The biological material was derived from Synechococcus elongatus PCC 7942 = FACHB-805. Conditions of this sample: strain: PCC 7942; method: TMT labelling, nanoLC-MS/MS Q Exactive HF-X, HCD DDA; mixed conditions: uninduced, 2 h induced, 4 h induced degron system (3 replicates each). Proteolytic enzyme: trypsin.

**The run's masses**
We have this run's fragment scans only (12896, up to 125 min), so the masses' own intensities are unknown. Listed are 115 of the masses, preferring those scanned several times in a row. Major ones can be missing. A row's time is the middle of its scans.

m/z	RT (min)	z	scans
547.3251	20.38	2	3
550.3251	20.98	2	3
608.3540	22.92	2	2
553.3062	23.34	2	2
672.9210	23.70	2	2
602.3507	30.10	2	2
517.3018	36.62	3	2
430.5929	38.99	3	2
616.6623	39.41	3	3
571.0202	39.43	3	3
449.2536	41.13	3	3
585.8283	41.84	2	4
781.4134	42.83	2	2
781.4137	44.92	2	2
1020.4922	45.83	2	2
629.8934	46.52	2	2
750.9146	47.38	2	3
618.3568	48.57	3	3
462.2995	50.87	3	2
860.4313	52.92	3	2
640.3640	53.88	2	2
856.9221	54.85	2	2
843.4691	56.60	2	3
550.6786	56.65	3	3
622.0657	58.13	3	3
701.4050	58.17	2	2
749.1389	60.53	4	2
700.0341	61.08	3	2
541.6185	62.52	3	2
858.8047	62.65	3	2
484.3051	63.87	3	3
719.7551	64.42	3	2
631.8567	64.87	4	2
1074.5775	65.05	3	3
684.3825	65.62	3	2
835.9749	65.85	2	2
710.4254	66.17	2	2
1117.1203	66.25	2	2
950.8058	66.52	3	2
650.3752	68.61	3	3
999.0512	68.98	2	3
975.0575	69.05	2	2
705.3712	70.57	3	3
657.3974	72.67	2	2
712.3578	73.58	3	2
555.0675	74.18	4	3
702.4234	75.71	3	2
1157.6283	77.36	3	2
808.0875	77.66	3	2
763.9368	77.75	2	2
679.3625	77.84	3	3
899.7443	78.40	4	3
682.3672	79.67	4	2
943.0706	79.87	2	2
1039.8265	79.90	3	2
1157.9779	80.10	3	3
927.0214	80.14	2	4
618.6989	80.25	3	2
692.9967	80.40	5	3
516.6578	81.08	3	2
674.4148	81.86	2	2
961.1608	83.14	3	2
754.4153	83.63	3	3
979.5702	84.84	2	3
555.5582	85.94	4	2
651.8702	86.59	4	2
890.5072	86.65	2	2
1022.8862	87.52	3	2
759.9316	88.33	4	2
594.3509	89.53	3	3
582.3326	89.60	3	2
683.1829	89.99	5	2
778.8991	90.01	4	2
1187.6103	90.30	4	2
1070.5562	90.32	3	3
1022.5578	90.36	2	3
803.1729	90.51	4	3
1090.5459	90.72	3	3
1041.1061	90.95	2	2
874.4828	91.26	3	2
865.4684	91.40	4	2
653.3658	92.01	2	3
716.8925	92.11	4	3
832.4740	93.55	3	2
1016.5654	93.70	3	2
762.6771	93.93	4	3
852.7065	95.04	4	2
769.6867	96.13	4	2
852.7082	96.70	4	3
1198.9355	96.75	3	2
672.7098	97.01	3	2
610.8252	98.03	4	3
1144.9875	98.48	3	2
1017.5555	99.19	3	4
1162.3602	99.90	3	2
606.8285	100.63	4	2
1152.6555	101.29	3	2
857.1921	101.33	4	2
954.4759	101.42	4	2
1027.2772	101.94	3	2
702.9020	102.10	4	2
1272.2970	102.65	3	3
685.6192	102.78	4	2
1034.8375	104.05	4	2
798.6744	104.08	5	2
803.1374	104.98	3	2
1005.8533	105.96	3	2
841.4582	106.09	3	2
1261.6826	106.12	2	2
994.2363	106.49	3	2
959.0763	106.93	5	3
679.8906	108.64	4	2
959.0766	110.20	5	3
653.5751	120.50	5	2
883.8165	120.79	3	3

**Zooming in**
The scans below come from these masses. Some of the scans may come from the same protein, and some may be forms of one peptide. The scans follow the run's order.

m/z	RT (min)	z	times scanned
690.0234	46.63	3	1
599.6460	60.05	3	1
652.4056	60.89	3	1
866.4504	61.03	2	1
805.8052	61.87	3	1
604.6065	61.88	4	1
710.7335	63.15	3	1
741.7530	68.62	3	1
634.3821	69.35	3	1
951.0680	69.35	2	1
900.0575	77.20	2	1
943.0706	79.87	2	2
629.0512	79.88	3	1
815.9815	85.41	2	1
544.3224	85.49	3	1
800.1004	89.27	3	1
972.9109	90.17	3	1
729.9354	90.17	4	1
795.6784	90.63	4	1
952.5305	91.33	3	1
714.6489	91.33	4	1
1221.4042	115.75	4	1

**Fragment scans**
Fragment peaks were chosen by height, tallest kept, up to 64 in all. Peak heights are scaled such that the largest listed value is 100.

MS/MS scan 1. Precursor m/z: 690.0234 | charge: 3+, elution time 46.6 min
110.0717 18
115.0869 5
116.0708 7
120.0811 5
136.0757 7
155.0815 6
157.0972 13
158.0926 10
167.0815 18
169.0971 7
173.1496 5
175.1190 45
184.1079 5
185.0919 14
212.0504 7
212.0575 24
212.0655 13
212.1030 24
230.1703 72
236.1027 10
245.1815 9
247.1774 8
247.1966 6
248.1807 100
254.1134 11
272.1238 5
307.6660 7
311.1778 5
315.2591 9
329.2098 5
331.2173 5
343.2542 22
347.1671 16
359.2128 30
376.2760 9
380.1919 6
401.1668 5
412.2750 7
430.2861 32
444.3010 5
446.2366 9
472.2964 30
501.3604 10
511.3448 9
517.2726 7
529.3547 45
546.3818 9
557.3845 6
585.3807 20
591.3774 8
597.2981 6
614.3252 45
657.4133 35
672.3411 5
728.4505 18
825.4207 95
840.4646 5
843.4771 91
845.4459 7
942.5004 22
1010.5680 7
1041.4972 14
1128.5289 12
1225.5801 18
Possible identities:
1) (tmt)-ISVQADPSSEPNPAVGDR - firm
Protein: Transcriptional regulator, XRE family (Synpcc7942_1056, Q31PD3)
Annotated peaks: internal VG 157.0972, y1-NH3+ 158.0926, internal PS-H2O 167.0815, internal PA 169.0971, y1+ 175.1190, internal PN-CO 184.1079, internal PS 185.0919, internal PN 212.1030, whole tag 230.1703, internal PSS-H2O 254.1134, internal PSS 272.1238, y6++ 307.6660, a1+ 315.2591, b1+ 343.2542, y3+ 347.1671, internal PNPA 380.1919, internal PSSE 401.1668, b2-H2O+ 412.2750, b2+ 430.2861, y4+ 446.2366, a3+ 501.3604, b3-H2O+ 511.3448, y5+ 517.2726, b3+ 529.3547, y6-NH3+ 597.2981, y6+ 614.3252, b4+ 657.4133, b5+ 728.4505, y8+ 825.4207, b6+ 843.4771, y10+ 1041.4972, y11+ 1128.5289, y12+ 1225.5801

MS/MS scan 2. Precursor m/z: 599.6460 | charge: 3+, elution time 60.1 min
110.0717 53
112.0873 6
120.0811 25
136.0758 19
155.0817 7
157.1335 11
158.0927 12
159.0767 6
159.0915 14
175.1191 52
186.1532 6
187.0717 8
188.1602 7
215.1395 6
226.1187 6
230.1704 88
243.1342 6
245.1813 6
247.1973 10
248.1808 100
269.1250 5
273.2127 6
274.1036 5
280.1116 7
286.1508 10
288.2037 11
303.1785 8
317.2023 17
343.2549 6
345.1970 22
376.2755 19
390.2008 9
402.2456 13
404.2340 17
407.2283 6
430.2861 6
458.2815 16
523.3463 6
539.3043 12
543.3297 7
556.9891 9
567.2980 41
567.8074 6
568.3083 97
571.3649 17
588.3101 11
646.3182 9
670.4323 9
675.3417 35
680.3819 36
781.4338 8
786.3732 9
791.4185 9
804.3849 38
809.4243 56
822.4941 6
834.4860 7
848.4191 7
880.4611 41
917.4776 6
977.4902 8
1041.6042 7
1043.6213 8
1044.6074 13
Possible identities:
1) (tmt)-SSYLEAIESGEVQR - firm
Protein: Transcriptional regulator, XRE family (Synpcc7942_1056, Q31PD3)
Annotated peaks: immonium R-NH3 112.0873, immonium Y 136.0758, y1-NH3+ 158.0927, y1+ 175.1191, whole tag 230.1704, internal ESG 274.1036, y2-NH3+ 286.1508, y2+ 303.1785, b1+ 317.2023, y3+ 402.2456, b2+ 404.2340, a3+ 539.3043, b3+ 567.2980, y5+ 588.3101, y6+ 675.3417, b4+ 680.3819, a5+ 781.4338, y7-H2O+ 786.3732, b5-H2O+ 791.4185, y7+ 804.3849, b5+ 809.4243, b6+ 880.4611, y8+ 917.4776

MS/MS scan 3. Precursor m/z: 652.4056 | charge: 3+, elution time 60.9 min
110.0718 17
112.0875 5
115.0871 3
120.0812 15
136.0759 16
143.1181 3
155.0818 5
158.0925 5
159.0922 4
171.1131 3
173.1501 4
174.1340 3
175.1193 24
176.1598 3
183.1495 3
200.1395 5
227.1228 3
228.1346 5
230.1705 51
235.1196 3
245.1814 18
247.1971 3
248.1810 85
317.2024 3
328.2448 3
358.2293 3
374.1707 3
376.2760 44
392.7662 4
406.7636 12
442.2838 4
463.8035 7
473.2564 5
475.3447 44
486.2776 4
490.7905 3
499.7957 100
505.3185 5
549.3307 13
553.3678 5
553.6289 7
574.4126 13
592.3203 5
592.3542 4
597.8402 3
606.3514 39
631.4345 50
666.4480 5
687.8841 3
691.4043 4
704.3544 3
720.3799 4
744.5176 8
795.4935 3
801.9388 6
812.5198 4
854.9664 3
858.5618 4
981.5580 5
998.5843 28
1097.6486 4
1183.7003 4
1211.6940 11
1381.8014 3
Possible identities:
1) (tmt)-RALLEADVNLGVVK(tmt) - firm
Protein: Signal recognition particle protein (ffh, Q55311)
Annotated peaks: immonium R-NH3 112.0875, internal LG-CO 143.1181, internal LG 171.1131, internal NL-CO 200.1395, internal NL 228.1346, whole tag 230.1705, y1+ 376.2760, b5++ 406.7636, b6++ 442.2838, y2+ 475.3447, b7-H2O++ 490.7905, b7++ 499.7957, b8++ 549.3307, b3-NH3+ 553.3678, y3+ 574.4126, b9-NH3++ 597.8402, b9++ 606.3514, y4+ 631.4345, b4-NH3+ 666.4480, b11++ 691.4043, y5+ 744.5176, b5-NH3+ 795.4935, b5+ 812.5198, y6+ 858.5618, b7-NH3+ 981.5580, b7+ 998.5843, b8+ 1097.6486, a9+ 1183.7003, b9+ 1211.6940, b11+ 1381.8014

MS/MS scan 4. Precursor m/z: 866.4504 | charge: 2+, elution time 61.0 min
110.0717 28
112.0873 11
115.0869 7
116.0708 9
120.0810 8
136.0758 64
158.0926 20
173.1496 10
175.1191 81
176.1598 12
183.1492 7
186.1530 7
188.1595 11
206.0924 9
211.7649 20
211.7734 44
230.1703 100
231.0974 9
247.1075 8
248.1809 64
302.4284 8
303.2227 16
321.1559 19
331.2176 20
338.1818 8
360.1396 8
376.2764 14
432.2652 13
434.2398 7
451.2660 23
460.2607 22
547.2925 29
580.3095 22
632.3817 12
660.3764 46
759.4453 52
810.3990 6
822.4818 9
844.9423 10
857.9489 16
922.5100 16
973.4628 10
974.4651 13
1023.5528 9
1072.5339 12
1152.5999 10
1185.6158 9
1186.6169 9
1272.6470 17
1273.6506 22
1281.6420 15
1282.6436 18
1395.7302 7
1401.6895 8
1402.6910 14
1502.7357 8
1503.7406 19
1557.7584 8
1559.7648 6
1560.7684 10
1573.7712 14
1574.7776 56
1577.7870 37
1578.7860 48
Possible identities:
1) (tmt)-TESLVYTEELYR - firm
Protein: Transcriptional regulator, XRE family (Synpcc7942_1056, Q31PD3)
Annotated peaks: immonium R-NH3 112.0873, immonium Y 136.0758, y1-NH3+ 158.0926, y1+ 175.1191, whole tag 230.1703, internal TE 231.0974, a1+ 303.2227, y2-NH3+ 321.1559, b1+ 331.2176, y2+ 338.1818, internal TEE 360.1396, a2+ 432.2652, y3-NH3+ 434.2398, y3+ 451.2660, b2+ 460.2607, b3+ 547.2925, y4+ 580.3095, a4+ 632.3817, b4+ 660.3764, b5+ 759.4453, y6+ 810.3990, precursor-NH3++ 857.9489, b6+ 922.5100, y7+ 973.4628, b7+ 1023.5528, y8+ 1072.5339, b8+ 1152.5999, y9+ 1185.6158, y9+ 13C 1186.6169, y10+ 1272.6470, y10+ 13C 1273.6506, b9+ 1281.6420, b9+ 13C 1282.6436, y11+ 1401.6895, y11+ 13C 1402.6910

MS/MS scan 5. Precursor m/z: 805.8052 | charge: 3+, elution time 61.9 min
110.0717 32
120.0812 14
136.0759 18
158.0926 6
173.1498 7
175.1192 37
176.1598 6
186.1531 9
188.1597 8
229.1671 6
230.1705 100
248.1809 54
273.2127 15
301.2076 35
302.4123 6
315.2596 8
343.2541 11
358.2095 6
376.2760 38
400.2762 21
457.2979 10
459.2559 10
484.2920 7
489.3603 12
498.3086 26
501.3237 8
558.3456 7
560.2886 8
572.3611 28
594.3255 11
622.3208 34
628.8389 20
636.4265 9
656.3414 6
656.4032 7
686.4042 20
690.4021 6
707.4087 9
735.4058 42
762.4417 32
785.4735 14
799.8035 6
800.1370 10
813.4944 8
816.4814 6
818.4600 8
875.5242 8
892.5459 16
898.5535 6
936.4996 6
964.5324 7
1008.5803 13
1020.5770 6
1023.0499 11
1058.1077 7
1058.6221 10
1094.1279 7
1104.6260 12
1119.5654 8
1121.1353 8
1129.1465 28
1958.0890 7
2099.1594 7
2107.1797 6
Possible identities:
1) (tmt)-AVGTQVISGIRPDQQFIK(tmt) - firm
Protein: Signal recognition particle protein (ffh, Q55311)
Annotated peaks: immonium F 120.0812, whole tag 230.1705, a1+ 273.2127, b1+ 301.2076, y1+ 376.2760, b2+ 400.2762, b3+ 457.2979, y2+ 489.3603, b4+ 558.3456, y3+ 636.4265, b11++ 656.4032, b5+ 686.4042, y10-NH3++ 707.4087, b13++ 762.4417, b6+ 785.4735, precursor-H2O+++ 799.8035, precursor-NH3+++ 800.1370, y5-NH3+ 875.5242, y5+ 892.5459, b7+ 898.5535, y16++ 1008.5803, b17++ 1020.5770, y17++ 1058.1077, y7+ 1104.6260

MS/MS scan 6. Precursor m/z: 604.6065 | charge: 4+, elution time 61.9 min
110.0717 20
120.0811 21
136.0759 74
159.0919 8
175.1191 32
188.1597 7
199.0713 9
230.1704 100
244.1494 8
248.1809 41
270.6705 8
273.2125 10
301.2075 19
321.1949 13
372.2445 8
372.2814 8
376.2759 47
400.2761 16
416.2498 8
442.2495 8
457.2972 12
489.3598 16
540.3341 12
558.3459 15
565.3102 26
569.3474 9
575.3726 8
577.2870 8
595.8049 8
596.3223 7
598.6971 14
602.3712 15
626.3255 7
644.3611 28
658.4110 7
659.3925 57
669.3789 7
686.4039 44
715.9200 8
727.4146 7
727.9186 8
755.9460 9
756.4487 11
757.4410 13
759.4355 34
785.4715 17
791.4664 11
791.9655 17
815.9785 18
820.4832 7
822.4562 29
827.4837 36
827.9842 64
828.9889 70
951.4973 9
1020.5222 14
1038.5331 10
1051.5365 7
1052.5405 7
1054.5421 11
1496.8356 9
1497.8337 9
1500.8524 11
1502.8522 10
The same neutral mass as scan 5, at another charge and at about the same time. Shared peaks include that scan's b1+, b2+, b3+, b4+, b5+, b6+, y1+ and y2+.
Possible identities:
1) (tmt)-AVGTQVISGIRPDQQFIK(tmt) - firm
Protein: Signal recognition particle protein (ffh, Q55311)
Annotated peaks: immonium F 120.0811, whole tag 230.1704, a1+ 273.2125, b1+ 301.2075, a2+ 372.2814, y1+ 376.2759, b2+ 400.2761, b3+ 457.2972, y2+ 489.3598, b4-H2O+ 540.3341, b4+ 558.3459, a5+ 658.4110, b5-NH3+ 669.3789, b5+ 686.4039, y10++ 715.9200, y11++ 759.4355, b6+ 785.4715, y12++ 815.9785

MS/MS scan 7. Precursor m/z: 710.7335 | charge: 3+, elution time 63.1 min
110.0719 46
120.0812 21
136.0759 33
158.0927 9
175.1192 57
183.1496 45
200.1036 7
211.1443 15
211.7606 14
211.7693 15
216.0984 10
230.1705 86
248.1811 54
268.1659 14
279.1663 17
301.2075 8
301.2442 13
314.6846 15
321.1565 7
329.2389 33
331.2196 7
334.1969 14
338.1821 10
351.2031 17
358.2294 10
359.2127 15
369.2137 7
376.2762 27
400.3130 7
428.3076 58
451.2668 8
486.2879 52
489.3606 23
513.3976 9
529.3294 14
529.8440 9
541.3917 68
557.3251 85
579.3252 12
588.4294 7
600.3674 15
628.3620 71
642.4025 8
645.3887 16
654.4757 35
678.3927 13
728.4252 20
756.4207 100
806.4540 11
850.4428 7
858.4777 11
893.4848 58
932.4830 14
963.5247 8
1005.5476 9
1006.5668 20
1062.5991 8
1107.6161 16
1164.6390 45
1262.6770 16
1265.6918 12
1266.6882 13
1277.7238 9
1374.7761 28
Possible identities:
1) (tmt)-AGQAAQPLGTISQVQLYR - firm
Protein: Transcriptional regulator, XRE family (Synpcc7942_1056, Q31PD3)
Annotated peaks: immonium Y 136.0759, y1-NH3+ 158.0927, y1+ 175.1192, internal PL-CO 183.1496, internal QA 200.1036, internal PL 211.1443, internal SQ 216.0984, whole tag 230.1705, internal PLG 268.1659, b1+ 301.2075, y2-NH3+ 321.1565, y2+ 338.1821, b2+ 358.2294, internal PLGT 369.2137, y3+ 451.2668, b3+ 486.2879, a4+ 529.3294, b4+ 557.3251, y4+ 579.3252, a5+ 600.3674, b5+ 628.3620, y5+ 678.3927, a6+ 728.4252, b6+ 756.4207, y6+ 806.4540, y7+ 893.4848, y8+ 1006.5668, y9+ 1107.6161, y10+ 1164.6390, y11+ 1277.7238, y12+ 1374.7761

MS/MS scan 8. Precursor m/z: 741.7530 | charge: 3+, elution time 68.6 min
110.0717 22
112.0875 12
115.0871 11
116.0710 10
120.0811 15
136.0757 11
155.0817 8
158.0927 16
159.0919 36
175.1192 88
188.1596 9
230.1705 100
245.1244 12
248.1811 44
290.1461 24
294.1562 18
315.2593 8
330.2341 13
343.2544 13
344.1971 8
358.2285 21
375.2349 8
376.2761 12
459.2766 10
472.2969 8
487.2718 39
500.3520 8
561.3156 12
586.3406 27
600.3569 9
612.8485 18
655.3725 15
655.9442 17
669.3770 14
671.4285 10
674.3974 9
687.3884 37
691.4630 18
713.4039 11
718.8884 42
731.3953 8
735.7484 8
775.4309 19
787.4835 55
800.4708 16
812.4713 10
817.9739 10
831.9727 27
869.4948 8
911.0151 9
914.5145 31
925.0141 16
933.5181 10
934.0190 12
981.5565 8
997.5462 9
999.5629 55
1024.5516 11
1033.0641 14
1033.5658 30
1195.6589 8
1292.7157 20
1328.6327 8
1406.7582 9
Possible identities:
1) (tmt)-QEVTINPGRPDLIWLSR - firm
Protein: Transcriptional regulator, XRE family (Synpcc7942_1056, Q31PD3)
Annotated peaks: immonium R-NH3 112.0875, internal PG 155.0817, y1-NH3+ 158.0927, immonium W 159.0919, y1+ 175.1192, whole tag 230.1705, y2-NH3+ 245.1244, a1+ 330.2341, b1+ 358.2285, y3+ 375.2349, a2+ 459.2766, b2+ 487.2718, y4+ 561.3156, b3+ 586.3406, b9++ 612.8485, y11++ 655.3725, b4-H2O+ 669.3770, y5+ 674.3974, b4+ 687.3884, b11++ 718.8884, precursor-H2O+++ 735.7484, b12++ 775.4309, y6+ 787.4835, b5+ 800.4708, b13++ 831.9727, b6+ 914.5145, b14++ 925.0141, y16++ 933.5181, y16++ 13C 934.0190, b15++ 981.5565, y8+ 999.5629, y10-NH3+ 1195.6589, y11-NH3+ 1292.7157, y12-NH3+ 1406.7582

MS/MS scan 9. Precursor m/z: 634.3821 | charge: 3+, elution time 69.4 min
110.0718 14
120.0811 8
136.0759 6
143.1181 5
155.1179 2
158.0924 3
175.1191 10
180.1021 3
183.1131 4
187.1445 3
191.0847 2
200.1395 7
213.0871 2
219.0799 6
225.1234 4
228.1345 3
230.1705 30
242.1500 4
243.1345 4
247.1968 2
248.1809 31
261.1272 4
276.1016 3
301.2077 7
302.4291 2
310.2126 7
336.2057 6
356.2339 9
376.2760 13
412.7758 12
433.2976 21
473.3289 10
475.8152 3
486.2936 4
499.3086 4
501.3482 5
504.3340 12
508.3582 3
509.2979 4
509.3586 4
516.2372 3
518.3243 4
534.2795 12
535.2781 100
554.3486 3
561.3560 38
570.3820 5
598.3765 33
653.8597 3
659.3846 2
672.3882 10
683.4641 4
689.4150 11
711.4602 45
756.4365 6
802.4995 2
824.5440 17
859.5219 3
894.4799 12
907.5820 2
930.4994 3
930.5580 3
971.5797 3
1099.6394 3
Possible identities:
1) (tmt)-APTVILM(ox)AGLQGAGK(tmt) - firm
Protein: Signal recognition particle protein (ffh, Q55311)
Annotated peaks: whole tag 230.1705, internal AGL 242.1500, internal M(ox)AG 276.1016, b1+ 301.2077, y1+ 376.2760, y2+ 433.2976, b3+ 499.3086, y3+ 504.3340, y4+ 561.3560, a4+ 570.3820, b4+ 598.3765, y5-NH3+ 672.3882, a5+ 683.4641, y5+ 689.4150, b5+ 711.4602, y6+ 802.4995, b6+ 824.5440, y7+ 859.5219, b7-CH4SO+ 907.5820, y8+ 930.5580, b7+ 971.5797, b9+ 1099.6394

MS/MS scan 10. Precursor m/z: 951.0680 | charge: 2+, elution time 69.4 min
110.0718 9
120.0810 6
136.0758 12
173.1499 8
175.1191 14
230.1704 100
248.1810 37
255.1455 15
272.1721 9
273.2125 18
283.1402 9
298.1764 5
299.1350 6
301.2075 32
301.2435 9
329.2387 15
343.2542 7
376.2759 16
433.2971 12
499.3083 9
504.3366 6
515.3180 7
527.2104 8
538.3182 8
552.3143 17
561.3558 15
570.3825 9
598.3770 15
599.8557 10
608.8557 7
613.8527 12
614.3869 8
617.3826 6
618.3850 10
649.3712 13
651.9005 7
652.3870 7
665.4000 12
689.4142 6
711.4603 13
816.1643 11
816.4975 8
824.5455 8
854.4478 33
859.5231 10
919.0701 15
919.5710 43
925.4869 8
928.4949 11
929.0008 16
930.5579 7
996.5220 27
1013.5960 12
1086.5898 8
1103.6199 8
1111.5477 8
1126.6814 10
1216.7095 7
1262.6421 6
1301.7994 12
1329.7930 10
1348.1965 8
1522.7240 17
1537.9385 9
The same neutral mass as scan 9, at another charge and at about the same time. Shared peaks include that scan's b6+, y1+, y2+, y3+, y4+, y5+, y7+ and y8+.
Possible identities:
1) (tmt)-APTVILM(ox)AGLQGAGK(tmt) - firm
Protein: Signal recognition particle protein (ffh, Q55311)
Annotated peaks: whole tag 230.1704, a1+ 273.2125, internal PTV 298.1764, b1+ 301.2075, y1+ 376.2759, y2+ 433.2971, b3+ 499.3083, y3+ 504.3366, y4+ 561.3558, a4+ 570.3825, b4+ 598.3770, y11++ 652.3870, y5+ 689.4142, b5+ 711.4603, b6+ 824.5455, y7+ 859.5231, precursor-CH4SO++ 919.0701, y8+ 930.5579, y9-CH4SO+ 1013.5960, y10-CH4SO+ 1126.6814
Probably co-isolated: (tmt)-VWVFRGEIIPGQEDAAPSNVGQPR/3 at m/z 951.17, with y1+ 175.1191, y2+ 272.1721, b2+ 515.3180, b3+ 614.3869, y8+ 854.4478, y9+ 925.4869, y10+ 996.5220, b7+ 1103.6199, y11+ 1111.5477, b8+ 1216.7095, b9+ 1329.7930, y15+ 1522.7240

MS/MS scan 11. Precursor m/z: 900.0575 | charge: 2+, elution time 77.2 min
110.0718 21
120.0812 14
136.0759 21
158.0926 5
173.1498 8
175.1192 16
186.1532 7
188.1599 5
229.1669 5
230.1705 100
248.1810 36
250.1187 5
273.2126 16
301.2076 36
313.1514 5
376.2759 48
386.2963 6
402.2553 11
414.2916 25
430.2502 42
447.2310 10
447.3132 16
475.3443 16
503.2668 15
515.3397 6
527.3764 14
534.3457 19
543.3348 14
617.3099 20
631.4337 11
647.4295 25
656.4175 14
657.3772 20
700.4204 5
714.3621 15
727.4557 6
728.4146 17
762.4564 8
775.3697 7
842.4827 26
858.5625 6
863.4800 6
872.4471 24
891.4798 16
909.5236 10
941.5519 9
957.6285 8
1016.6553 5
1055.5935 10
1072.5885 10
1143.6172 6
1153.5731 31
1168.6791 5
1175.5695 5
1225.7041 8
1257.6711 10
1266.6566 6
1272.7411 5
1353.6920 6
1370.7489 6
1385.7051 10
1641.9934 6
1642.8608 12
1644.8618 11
Relative to scan 3, the neutral mass is about 156.09 Da lighter. The peaks in common include scan 3's y1+, y2+, y4+ and y6+. Moved by the same mass: that scan's b5+ to 656.4175 (b4+ here), b7+ to 842.4827 (b6+ here), b8+ to 941.5519 (b7+ here), b9+ to 1055.5935 (b8+ here), b11+ to 1225.7041 (b10+ here).
Possible identities:
1) (tmt)-ALLEADVNLGVVK(tmt) - firm
Protein: Signal recognition particle protein (ffh, Q55311)
Annotated peaks: whole tag 230.1705, a1+ 273.2126, b1+ 301.2076, y1+ 376.2759, a2+ 386.2963, b2+ 414.2916, y2+ 475.3443, b3+ 527.3764, y4+ 631.4337, b4+ 656.4175, b5+ 727.4557, b6+ 842.4827, y6+ 858.5625, b7+ 941.5519, y7+ 957.6285, b8+ 1055.5935, b9+ 1168.6791, b10+ 1225.7041, y10+ 1272.7411
Probably co-isolated: (tmt)-AEINAYFDISAK(tmt)/2 at m/z 900.50, with b2+ 430.2502, y2+ 447.3132, y3+ 534.3457, b3+ 543.3348, y4+ 647.4295, b4+ 657.3772, b5+ 728.4146, y5+ 762.4564, b6+ 891.4798, y6+ 909.5236, y7+ 1072.5885, b8+ 1153.5731, y9+ 1257.6711, b9+ 1266.6566, b10+ 1353.6920, y10+ 1370.7489

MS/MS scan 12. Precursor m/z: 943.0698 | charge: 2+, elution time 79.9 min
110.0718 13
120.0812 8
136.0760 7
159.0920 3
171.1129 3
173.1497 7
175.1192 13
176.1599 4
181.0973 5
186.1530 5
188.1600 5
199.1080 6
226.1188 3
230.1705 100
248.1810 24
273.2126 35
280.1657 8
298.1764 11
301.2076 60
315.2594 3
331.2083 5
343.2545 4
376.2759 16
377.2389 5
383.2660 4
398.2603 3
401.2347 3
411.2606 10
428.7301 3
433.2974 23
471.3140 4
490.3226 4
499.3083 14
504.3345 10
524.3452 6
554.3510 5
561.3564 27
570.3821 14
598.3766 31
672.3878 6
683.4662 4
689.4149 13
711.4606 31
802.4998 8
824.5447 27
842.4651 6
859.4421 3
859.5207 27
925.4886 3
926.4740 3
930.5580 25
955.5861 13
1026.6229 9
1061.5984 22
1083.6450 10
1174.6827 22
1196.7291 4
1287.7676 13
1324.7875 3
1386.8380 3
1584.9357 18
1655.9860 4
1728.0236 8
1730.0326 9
Against scan 10, the neutral mass is about 16.00 Da lighter. Shared peaks include scan 10's b6+, y1+, y2+, y3+, y4+, y5+, y7+ and y8+.
Possible identities:
1) (tmt)-APTVILMAGLQGAGK(tmt) - firm
Protein: Signal recognition particle protein (ffh, Q55311)
Annotated peaks: internal GL 171.1129, internal PT-H2O 181.0973, internal PT 199.1080, whole tag 230.1705, a1+ 273.2126, internal PTV-H2O 280.1657, internal PTV 298.1764, b1+ 301.2076, y1+ 376.2759, b2+ 398.2603, internal PTVI 411.2606, y2+ 433.2974, a3+ 471.3140, b3+ 499.3083, y3+ 504.3345, internal PTVIL 524.3452, y4+ 561.3564, a4+ 570.3821, b4+ 598.3766, y5-NH3+ 672.3878, a5+ 683.4662, y5+ 689.4149, b5+ 711.4606, y6+ 802.4998, b6+ 824.5447, y7+ 859.5207, y8+ 930.5580, b7+ 955.5861, b8+ 1026.6229, y9+ 1061.5984, b9+ 1083.6450, y10+ 1174.6827, b10+ 1196.7291, y11+ 1287.7676, b11+ 1324.7875, y12+ 1386.8380, y14+ 1584.9357

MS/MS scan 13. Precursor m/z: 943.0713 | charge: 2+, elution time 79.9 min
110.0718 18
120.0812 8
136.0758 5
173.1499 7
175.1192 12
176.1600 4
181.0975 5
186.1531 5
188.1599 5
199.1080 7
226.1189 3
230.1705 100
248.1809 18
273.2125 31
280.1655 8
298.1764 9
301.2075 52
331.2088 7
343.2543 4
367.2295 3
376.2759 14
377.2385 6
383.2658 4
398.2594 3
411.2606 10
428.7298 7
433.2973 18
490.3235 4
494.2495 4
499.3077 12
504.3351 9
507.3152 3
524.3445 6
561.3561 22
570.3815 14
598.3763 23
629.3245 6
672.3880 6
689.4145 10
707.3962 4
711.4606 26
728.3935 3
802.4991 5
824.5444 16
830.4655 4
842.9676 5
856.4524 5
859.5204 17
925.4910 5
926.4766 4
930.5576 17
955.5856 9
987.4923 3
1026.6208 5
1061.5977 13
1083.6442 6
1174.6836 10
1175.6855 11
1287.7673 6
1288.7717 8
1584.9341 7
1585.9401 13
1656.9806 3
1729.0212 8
Same precursor as scan 12 and at about the same time. The peaks in common include that scan's y5+, y6+, y7+, y8+, y9+, y10+, y11+ and y14+.
Possible identities:
1) (tmt)-APTVILMAGLQGAGK(tmt) - firm
Protein: Signal recognition particle protein (ffh, Q55311)
Annotated peaks: internal PT-H2O 181.0975, internal PT 199.1080, whole tag 230.1705, a1+ 273.2125, internal PTV-H2O 280.1655, internal PTV 298.1764, b1+ 301.2075, y1+ 376.2759, b2+ 398.2594, internal PTVI 411.2606, y2+ 433.2973, b3+ 499.3077, y3+ 504.3351, internal PTVIL 524.3445, y4+ 561.3561, a4+ 570.3815, b4+ 598.3763, y5-NH3+ 672.3880, y5+ 689.4145, b5+ 711.4606, y6+ 802.4991, b6+ 824.5444, y7+ 859.5204, y8+ 930.5576, b7+ 955.5856, b8+ 1026.6208, y9+ 1061.5977, b9+ 1083.6442, y10+ 1174.6836, y10+ 13C 1175.6855, y11+ 1287.7673, y11+ 13C 1288.7717, y14+ 1584.9341

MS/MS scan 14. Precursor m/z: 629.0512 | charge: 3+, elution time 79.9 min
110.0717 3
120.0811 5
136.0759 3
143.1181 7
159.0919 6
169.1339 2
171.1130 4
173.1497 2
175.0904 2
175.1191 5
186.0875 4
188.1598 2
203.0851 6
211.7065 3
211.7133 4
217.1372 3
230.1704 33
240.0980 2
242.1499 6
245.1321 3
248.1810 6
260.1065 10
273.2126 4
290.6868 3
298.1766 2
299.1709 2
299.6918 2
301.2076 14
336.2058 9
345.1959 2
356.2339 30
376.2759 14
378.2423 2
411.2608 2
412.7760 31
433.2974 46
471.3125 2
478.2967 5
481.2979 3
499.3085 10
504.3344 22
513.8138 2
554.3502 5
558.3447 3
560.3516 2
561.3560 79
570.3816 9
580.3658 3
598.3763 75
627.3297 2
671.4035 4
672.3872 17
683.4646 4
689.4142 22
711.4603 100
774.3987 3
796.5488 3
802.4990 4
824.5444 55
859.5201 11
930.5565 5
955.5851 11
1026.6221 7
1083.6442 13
Same neutral mass as scan 13, in a different charge state and at about the same time. Shared peaks include that scan's y1+, y2+, y3+, y4+, y5+, y6+, y7+ and y8+.
Possible identities:
1) (tmt)-APTVILMAGLQGAGK(tmt) - firm
Protein: Signal recognition particle protein (ffh, Q55311)
Annotated peaks: internal GL-CO 143.1181, internal GL 171.1130, internal MA-CO 175.0904, internal QG 186.0875, internal MA 203.0851, internal LM-CO 217.1372, whole tag 230.1704, internal LQ 242.1499, internal LM 245.1321, internal MAG 260.1065, a1+ 273.2126, internal PTV 298.1766, internal GLQ 299.1709, b1+ 301.2076, y1+ 376.2759, internal PTVI 411.2608, y2+ 433.2974, a3+ 471.3125, b3-H2O+ 481.2979, b3+ 499.3085, y3+ 504.3344, y4+ 561.3560, a4+ 570.3816, b4-H2O+ 580.3658, b4+ 598.3763, y5-NH3+ 672.3872, a5+ 683.4646, y5+ 689.4142, b5+ 711.4603, a6+ 796.5488, y6+ 802.4990, b6+ 824.5444, y7+ 859.5201, y8+ 930.5565, b7+ 955.5851, b8+ 1026.6221, b9+ 1083.6442

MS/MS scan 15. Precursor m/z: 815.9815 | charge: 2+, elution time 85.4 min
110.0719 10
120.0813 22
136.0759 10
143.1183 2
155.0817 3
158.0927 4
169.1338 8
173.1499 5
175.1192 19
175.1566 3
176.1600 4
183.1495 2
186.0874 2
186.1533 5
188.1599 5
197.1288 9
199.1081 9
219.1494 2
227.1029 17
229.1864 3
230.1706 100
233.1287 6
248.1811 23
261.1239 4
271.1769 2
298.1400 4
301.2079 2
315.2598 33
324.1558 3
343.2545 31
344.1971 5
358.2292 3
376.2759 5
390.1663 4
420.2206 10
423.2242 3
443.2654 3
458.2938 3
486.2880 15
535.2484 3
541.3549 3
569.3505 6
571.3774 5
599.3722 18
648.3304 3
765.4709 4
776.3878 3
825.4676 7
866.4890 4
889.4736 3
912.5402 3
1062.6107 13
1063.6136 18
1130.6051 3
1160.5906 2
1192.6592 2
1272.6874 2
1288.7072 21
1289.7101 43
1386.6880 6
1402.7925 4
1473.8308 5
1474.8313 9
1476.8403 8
Possible identities:
1) (tmt)-LPEPVFVQGFIR - good
Protein: Transcriptional regulator, XRE family (Synpcc7942_1056, Q31PD3)
Annotated peaks: immonium F 120.0813, y1-NH3+ 158.0927, y1+ 175.1192, whole tag 230.1706, y2-NH3+ 271.1769, a1+ 315.2598, internal PEP 324.1558, b1+ 343.2545, internal PVF 344.1971, internal PEPV 423.2242, internal PVFV 443.2654, a3+ 541.3549, b3+ 569.3505, b5+ 765.4709, y7+ 866.4890, b6+ 912.5402, y9+ 1062.6107, y11+ 1288.7072
Probably co-isolated: (tmt)-AGQIPEFTGISSPYEAPEAAELQIDTGSR/4 at m/z 816.67, with b2+ 358.2292, y4+ 420.2206, b3+ 486.2880, y5+ 535.2484, b4+ 599.3722, y6+ 648.3304, y7+ 776.3878, b6+ 825.4676, y8+ 889.4736, b9+ 1130.6051, y11+ 1160.5906, y13+ 1386.6880

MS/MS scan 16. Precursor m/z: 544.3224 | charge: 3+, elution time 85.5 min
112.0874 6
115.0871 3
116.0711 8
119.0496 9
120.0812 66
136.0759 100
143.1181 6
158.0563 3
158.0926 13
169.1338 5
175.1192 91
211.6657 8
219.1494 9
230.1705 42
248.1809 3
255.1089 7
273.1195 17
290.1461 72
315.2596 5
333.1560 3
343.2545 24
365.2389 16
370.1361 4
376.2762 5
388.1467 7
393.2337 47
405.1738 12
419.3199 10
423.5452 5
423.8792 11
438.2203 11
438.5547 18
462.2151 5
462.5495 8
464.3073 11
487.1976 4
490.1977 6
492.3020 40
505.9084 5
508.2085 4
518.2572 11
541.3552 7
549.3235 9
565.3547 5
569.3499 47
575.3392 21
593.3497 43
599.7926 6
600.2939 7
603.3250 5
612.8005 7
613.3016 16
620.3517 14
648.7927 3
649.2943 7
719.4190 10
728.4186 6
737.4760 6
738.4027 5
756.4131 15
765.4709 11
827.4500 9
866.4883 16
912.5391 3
Same neutral mass as scan 15, in a different charge state and at about the same time. The peaks in common include that scan's b1+, b3+, b5+, b6+, y1+ and y7+.
Possible identities:
1) (tmt)-LPEPVFVQGFIR - firm
Protein: Transcriptional regulator, XRE family (Synpcc7942_1056, Q31PD3)
Annotated peaks: immonium R-NH3 112.0874, immonium F 120.0812, y1-NH3+ 158.0926, y1+ 175.1192, whole tag 230.1705, a1+ 315.2596, internal QGF 333.1560, b1+ 343.2545, a3+ 541.3552, b3+ 569.3499, y5-NH3+ 603.3250, y5+ 620.3517, y6+ 719.4190, a5+ 737.4760, b5+ 765.4709, y7+ 866.4883, b6+ 912.5391

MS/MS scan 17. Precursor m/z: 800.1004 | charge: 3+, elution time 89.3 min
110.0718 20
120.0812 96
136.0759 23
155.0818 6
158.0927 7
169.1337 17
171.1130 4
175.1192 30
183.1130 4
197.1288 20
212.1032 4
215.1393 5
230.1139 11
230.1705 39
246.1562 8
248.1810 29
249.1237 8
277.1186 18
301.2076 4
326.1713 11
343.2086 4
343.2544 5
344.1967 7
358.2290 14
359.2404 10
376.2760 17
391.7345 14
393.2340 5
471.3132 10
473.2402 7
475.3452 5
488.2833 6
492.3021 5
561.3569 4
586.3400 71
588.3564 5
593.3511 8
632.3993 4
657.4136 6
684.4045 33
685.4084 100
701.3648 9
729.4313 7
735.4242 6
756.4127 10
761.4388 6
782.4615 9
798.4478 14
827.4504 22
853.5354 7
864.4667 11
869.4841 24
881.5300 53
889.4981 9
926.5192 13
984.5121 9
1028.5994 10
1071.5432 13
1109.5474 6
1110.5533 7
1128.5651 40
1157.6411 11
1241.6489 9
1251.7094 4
Possible identities:
1) (tmt)-QIDVPVFELGSDANPVEIAR - firm
Protein: Signal recognition particle protein (ffh, Q55311)
Annotated peaks: immonium F 120.0812, y1-NH3+ 158.0927, internal VP-CO 169.1337, internal LG 171.1130, y1+ 175.1192, internal VP 197.1288, internal NP 212.1032, whole tag 230.1705, y2+ 246.1562, internal FE-CO 249.1237, internal FE 277.1186, internal PVE 326.1713, internal PVF 344.1967, b1+ 358.2290, y3+ 359.2404, b2+ 471.3132, internal PVFE 473.2402, y4+ 488.2833, b3+ 586.3400, a4+ 657.4136, y6+ 684.4045, b4+ 685.4084, b5+ 782.4615, y7+ 798.4478, a6+ 853.5354, y8+ 869.4841, b6+ 881.5300, y9+ 984.5121, b7+ 1028.5994, y10+ 1071.5432, y11-H2O+ 1110.5533, y11+ 1128.5651, b8+ 1157.6411, y12+ 1241.6489

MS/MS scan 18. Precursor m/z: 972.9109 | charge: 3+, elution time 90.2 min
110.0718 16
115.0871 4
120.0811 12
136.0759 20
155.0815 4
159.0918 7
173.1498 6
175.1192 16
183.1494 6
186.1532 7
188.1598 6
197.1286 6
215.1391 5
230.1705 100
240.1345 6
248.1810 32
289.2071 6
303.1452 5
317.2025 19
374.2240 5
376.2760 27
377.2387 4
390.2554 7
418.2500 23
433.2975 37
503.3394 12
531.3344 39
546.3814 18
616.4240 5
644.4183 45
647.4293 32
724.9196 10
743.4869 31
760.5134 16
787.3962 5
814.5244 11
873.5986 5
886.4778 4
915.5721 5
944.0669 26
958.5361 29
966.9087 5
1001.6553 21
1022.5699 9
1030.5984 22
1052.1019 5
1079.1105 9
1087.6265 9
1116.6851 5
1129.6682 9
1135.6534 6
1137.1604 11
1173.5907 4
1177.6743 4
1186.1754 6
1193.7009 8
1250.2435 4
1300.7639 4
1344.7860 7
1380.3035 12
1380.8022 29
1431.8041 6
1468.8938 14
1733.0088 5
Possible identities:
1) (tmt)-STLLVATDVYRPAAIDQLITLGK(tmt) - firm
Protein: Signal recognition particle protein (ffh, Q55311)
Annotated peaks: immonium Y 136.0759, internal TL-H2O 197.1286, internal TL 215.1391, whole tag 230.1705, internal PAA 240.1345, a1+ 289.2071, b1+ 317.2025, y1+ 376.2760, a2+ 390.2554, b2+ 418.2500, y2+ 433.2975, a3+ 503.3394, b3+ 531.3344, y3+ 546.3814, a4+ 616.4240, b4+ 644.4183, y4+ 647.4293, b11++ 724.9196, b5+ 743.4869, y5+ 760.5134, b6+ 814.5244, y6+ 873.5986, b7+ 915.5721, y15++ 944.0669, b16++ 958.5361, precursor-H2O+++ 966.9087, y7+ 1001.6553, b17++ 1022.5699, b8+ 1030.5984, y17++ 1052.1019, b18++ 1079.1105, y18++ 1087.6265, y8+ 1116.6851, b9+ 1129.6682, b19++ 1135.6534, y19++ 1137.1604, b20++ 1186.1754, y20++ 1193.7009, y21++ 1250.2435, y22++ 1300.7639, b11-NH3+ 1431.8041, y12+ 1468.8938

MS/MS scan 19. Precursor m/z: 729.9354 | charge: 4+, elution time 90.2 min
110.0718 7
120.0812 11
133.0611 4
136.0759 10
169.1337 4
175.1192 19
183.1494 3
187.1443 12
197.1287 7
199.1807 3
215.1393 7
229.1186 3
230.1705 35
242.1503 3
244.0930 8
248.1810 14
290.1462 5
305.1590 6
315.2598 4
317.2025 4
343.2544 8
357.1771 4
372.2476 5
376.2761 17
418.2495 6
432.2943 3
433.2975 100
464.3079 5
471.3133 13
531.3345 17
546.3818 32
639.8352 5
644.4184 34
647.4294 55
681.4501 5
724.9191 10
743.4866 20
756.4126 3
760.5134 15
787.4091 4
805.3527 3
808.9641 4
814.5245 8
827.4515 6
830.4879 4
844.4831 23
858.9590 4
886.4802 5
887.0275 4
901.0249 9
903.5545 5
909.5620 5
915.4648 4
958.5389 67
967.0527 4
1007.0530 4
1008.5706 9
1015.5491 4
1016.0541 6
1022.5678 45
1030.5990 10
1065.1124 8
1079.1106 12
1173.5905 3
Same neutral mass as scan 18, at another charge and at about the same time. Recurring here: scan 18's b16++, b17++, b18++, y1+, y2+, y3+, y4+ and y5+.
Possible identities:
1) (tmt)-STLLVATDVYRPAAIDQLITLGK(tmt) - firm
Protein: Signal recognition particle protein (ffh, Q55311)
Annotated peaks: immonium Y 136.0759, internal TL-CO 187.1443, internal TL-H2O 197.1287, internal TL 215.1393, internal ID 229.1186, whole tag 230.1705, internal QL 242.1503, internal DQ 244.0930, b1+ 317.2025, internal IDQ 357.1771, y5-NH3++ 372.2476, y1+ 376.2761, b2+ 418.2495, y2+ 433.2975, b3+ 531.3345, y3+ 546.3818, b4+ 644.4184, y4+ 647.4294, b11++ 724.9191, b5+ 743.4866, y5+ 760.5134, b13++ 808.9641, b6+ 814.5245, b14++ 844.4831, b15++ 901.0249, b16++ 958.5389, b17++ 1022.5678, b8+ 1030.5990, b18++ 1079.1106

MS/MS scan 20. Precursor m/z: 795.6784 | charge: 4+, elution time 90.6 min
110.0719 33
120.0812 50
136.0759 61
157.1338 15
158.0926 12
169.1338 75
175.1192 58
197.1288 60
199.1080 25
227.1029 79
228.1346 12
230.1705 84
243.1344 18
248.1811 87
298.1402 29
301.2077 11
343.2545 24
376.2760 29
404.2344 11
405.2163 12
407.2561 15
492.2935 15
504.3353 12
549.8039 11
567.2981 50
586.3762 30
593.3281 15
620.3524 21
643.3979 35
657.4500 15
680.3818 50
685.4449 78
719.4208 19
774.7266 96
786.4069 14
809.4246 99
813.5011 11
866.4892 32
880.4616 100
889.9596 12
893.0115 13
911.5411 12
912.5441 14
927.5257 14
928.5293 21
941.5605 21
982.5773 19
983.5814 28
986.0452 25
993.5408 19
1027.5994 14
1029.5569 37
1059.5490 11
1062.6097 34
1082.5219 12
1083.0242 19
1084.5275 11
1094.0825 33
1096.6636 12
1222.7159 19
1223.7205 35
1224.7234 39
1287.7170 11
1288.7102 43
Relative to scan 2, the neutral mass is about 1382.77 Da heavier. Shared peaks include scan 2's b2+, b3+, b4+, b5+, b6+ and y1+.
Possible identities:
1) (tmt)-SSYLEAIESGEVQRLPEPVFVQGFIR - firm
Protein: Transcriptional regulator, XRE family (Synpcc7942_1056, Q31PD3)
Annotated peaks: immonium F 120.0812, immonium Y 136.0759, y1-NH3+ 158.0926, y1+ 175.1192, whole tag 230.1705, b2+ 404.2344, y4+ 492.2935, b3+ 567.2981, y5+ 620.3524, b4+ 680.3818, y6+ 719.4208, b5+ 809.4246, y7+ 866.4892, b6+ 880.4616, b14++ 889.9596, y15++ 893.0115, y17++ 986.0452, b7+ 993.5408, y18++ 1029.5569, b17++ 1059.5490, y9+ 1062.6097, y19++ 1094.0825, y11+ 1288.7102
Probably co-isolated: (tmt)-IVSGVPEAIPVVGSAM(ox)VELLR/3 at m/z 794.46, with b4+ 586.3762, b5+ 685.4449, b7+ 911.5411, b8+ 982.5773

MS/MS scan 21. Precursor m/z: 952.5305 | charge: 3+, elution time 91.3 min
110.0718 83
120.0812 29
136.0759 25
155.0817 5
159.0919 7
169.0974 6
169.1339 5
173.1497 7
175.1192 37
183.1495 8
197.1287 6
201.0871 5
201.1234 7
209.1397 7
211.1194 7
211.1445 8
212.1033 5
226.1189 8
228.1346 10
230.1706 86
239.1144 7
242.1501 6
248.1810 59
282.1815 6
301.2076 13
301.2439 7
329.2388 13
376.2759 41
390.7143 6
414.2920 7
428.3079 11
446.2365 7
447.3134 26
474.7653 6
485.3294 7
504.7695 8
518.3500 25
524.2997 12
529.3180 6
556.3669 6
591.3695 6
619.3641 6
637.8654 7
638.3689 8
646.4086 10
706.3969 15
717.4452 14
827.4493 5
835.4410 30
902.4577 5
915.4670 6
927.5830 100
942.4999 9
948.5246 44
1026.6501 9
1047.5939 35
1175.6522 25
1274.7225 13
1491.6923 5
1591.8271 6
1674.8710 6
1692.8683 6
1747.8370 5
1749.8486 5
Possible identities:
1) (tmt)-VVYDELVQVMGETHVPLAQAAK(tmt) - firm
Protein: Signal recognition particle protein (ffh, Q55311)
Annotated peaks: immonium H 110.0718, immonium Y 136.0759, internal VP-CO 169.1339, internal PL-CO 183.1495, internal VP 197.1287, internal TH-CO 211.1194, internal PL 211.1445, internal VQ 228.1346, whole tag 230.1706, internal TH 239.1144, internal PLA 282.1815, a1+ 301.2439, b1+ 329.2388, y1+ 376.2759, b2+ 428.3079, y2+ 447.3134, y3+ 518.3500, b3+ 591.3695, y4+ 646.4086, b4+ 706.3969, y5+ 717.4452, b5+ 835.4410, b14++ 915.4670, y7+ 927.5830, b6+ 948.5246, y8+ 1026.6501, b7+ 1047.5939, b8+ 1175.6522, b9+ 1274.7225, b12+ 1591.8271, b13-H2O+ 1674.8710, b13+ 1692.8683

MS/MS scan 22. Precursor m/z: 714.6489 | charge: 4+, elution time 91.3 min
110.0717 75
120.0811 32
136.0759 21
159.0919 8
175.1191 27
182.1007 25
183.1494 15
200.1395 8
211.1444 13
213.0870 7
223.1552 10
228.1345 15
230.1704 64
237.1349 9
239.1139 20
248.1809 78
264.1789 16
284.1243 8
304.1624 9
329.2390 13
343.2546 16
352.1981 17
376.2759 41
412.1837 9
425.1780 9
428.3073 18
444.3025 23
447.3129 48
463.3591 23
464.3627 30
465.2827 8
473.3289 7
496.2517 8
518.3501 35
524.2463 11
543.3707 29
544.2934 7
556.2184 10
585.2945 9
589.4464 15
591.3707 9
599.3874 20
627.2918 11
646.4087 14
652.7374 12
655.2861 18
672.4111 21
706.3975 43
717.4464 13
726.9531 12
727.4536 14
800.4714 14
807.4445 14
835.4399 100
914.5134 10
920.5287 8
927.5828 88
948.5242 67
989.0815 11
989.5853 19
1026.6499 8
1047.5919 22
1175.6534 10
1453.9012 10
Same neutral mass as scan 21, at another charge and at about the same time. Recurring here: that scan's b8+, y1+, y2+, y3+, y4+, y5+, y7+ and y8+.
Possible identities:
1) (tmt)-VVYDELVQVMGETHVPLAQAAK(tmt) - firm
Protein: Signal recognition particle protein (ffh, Q55311)
Annotated peaks: immonium H 110.0717, immonium Y 136.0759, internal PL-CO 183.1494, internal VQ-CO 200.1395, internal PL 211.1444, internal VQ 228.1345, whole tag 230.1704, internal HV 237.1349, internal TH 239.1139, b1+ 329.2390, y1+ 376.2759, internal GETH 425.1780, b2+ 428.3073, y2+ 447.3129, y3+ 518.3501, b3+ 591.3707, y4+ 646.4087, b4+ 706.3975, y5+ 717.4464, a5+ 807.4445, b5+ 835.4399, a6+ 920.5287, y7+ 927.5828, b6+ 948.5242, y8+ 1026.6499, b7+ 1047.5919, b8+ 1175.6534

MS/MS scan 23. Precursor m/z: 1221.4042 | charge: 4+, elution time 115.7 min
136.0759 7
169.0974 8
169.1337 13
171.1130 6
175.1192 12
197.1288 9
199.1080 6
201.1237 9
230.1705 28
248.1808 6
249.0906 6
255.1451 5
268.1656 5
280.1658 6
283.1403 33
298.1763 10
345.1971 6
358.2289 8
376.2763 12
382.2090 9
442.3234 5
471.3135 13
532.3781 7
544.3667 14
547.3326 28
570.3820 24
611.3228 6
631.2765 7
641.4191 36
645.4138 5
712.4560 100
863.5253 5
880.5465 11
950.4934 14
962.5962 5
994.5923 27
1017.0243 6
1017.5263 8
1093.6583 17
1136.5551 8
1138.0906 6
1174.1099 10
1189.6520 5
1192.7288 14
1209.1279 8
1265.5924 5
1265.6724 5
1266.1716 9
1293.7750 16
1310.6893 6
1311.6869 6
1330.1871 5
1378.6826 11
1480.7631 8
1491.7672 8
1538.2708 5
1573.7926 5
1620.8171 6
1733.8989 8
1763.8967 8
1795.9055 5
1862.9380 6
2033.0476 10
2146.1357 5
Possible identities:
1) (tmt)-QLVAAPANVVTPVTM(ox)ADTAQELAAELGLELEILEADEC(cam)EK(tmt)R - good
Annotated peaks: internal AP 169.0974, internal PV-CO 169.1337, internal VA 171.1130, y1+ 175.1192, internal PV 197.1288, internal TP 199.1080, internal VT 201.1237, whole tag 230.1705, internal TM(ox) 249.0906, internal VTP-H2O 280.1658, internal PAN 283.1403, internal VTP 298.1763, b1+ 358.2289, internal PANV 382.2090, b2+ 471.3135, y2+ 532.3781, b3+ 570.3820, internal PVTM(ox)AD 631.2765, b4+ 641.4191, b5+ 712.4560, b7-NH3+ 863.5253, b7+ 880.5465, y5+ 950.4934, b8+ 994.5923, y15++ 1017.0243, y15++ 13C 1017.5263, b9+ 1093.6583, y7+ 1136.5551, y17++ 1138.0906, b10+ 1192.7288, y19++ 1209.1279, y8+ 1265.5924, y20++ 1265.6724, y20++ 13C 1266.1716, b11+ 1293.7750, y21++ 1330.1871, y9+ 1378.6826, y10+ 1491.7672, y11+ 1620.8171, y12+ 1733.8989, y13+ 1862.9380, y15+ 2033.0476, y16+ 2146.1357

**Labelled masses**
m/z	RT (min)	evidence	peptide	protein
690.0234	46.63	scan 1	(tmt)-ISVQADPSSEPNPAVGDR	Transcriptional regulator, XRE family (Q31PD3)
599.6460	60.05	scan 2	(tmt)-SSYLEAIESGEVQR	Transcriptional regulator, XRE family (Q31PD3)
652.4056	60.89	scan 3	(tmt)-RALLEADVNLGVVK(tmt)	ffh
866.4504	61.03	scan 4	(tmt)-TESLVYTEELYR	Transcriptional regulator, XRE family (Q31PD3)
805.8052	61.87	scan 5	(tmt)-AVGTQVISGIRPDQQFIK(tmt)	ffh
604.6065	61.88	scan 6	(tmt)-AVGTQVISGIRPDQQFIK(tmt)	ffh
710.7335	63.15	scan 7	(tmt)-AGQAAQPLGTISQVQLYR	Transcriptional regulator, XRE family (Q31PD3)
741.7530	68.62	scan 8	(tmt)-QEVTINPGRPDLIWLSR	Transcriptional regulator, XRE family (Q31PD3)
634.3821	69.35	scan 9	(tmt)-APTVILM(ox)AGLQGAGK(tmt)	ffh
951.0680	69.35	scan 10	(tmt)-APTVILM(ox)AGLQGAGK(tmt)	ffh
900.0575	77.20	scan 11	(tmt)-ALLEADVNLGVVK(tmt)	ffh
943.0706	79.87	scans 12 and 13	(tmt)-APTVILMAGLQGAGK(tmt)	ffh
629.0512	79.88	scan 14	(tmt)-APTVILMAGLQGAGK(tmt)	ffh
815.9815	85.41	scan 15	(tmt)-LPEPVFVQGFIR	Transcriptional regulator, XRE family (Q31PD3)
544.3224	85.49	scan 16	(tmt)-LPEPVFVQGFIR	Transcriptional regulator, XRE family (Q31PD3)
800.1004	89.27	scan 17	(tmt)-QIDVPVFELGSDANPVEIAR	ffh
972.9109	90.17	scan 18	(tmt)-STLLVATDVYRPAAIDQLITLGK(tmt)	ffh
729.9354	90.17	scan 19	(tmt)-STLLVATDVYRPAAIDQLITLGK(tmt)	ffh
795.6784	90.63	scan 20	(tmt)-SSYLEAIESGEVQRLPEPVFVQGFIR	Transcriptional regulator, XRE family (Q31PD3)
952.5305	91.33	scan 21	(tmt)-VVYDELVQVMGETHVPLAQAAK(tmt)	ffh
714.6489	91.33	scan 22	(tmt)-VVYDELVQVMGETHVPLAQAAK(tmt)	ffh
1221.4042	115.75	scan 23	(tmt)-QLVAAPANVVTPVTM(ox)ADTAQELAAELGLELEILEADEC(cam)EK(tmt)R	-

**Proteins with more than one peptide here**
- Scans 1, 2, 4, 7, 8, 15, 16 and 20: 7 peptides of Transcriptional regulator, XRE family (Synpcc7942_1056, Q31PD3). These scans cover residues 2-13, 40-65 and 208-260 of its 260 residues.
- Scans 3, 5, 6, 9, 10, 11, 12, 13, 14, 17, 18, 19, 21 and 22: 7 peptides of Signal recognition particle protein (ffh, Q55311). These scans cover residues 36-49, 59-113 and 130-172 of its 485 residues.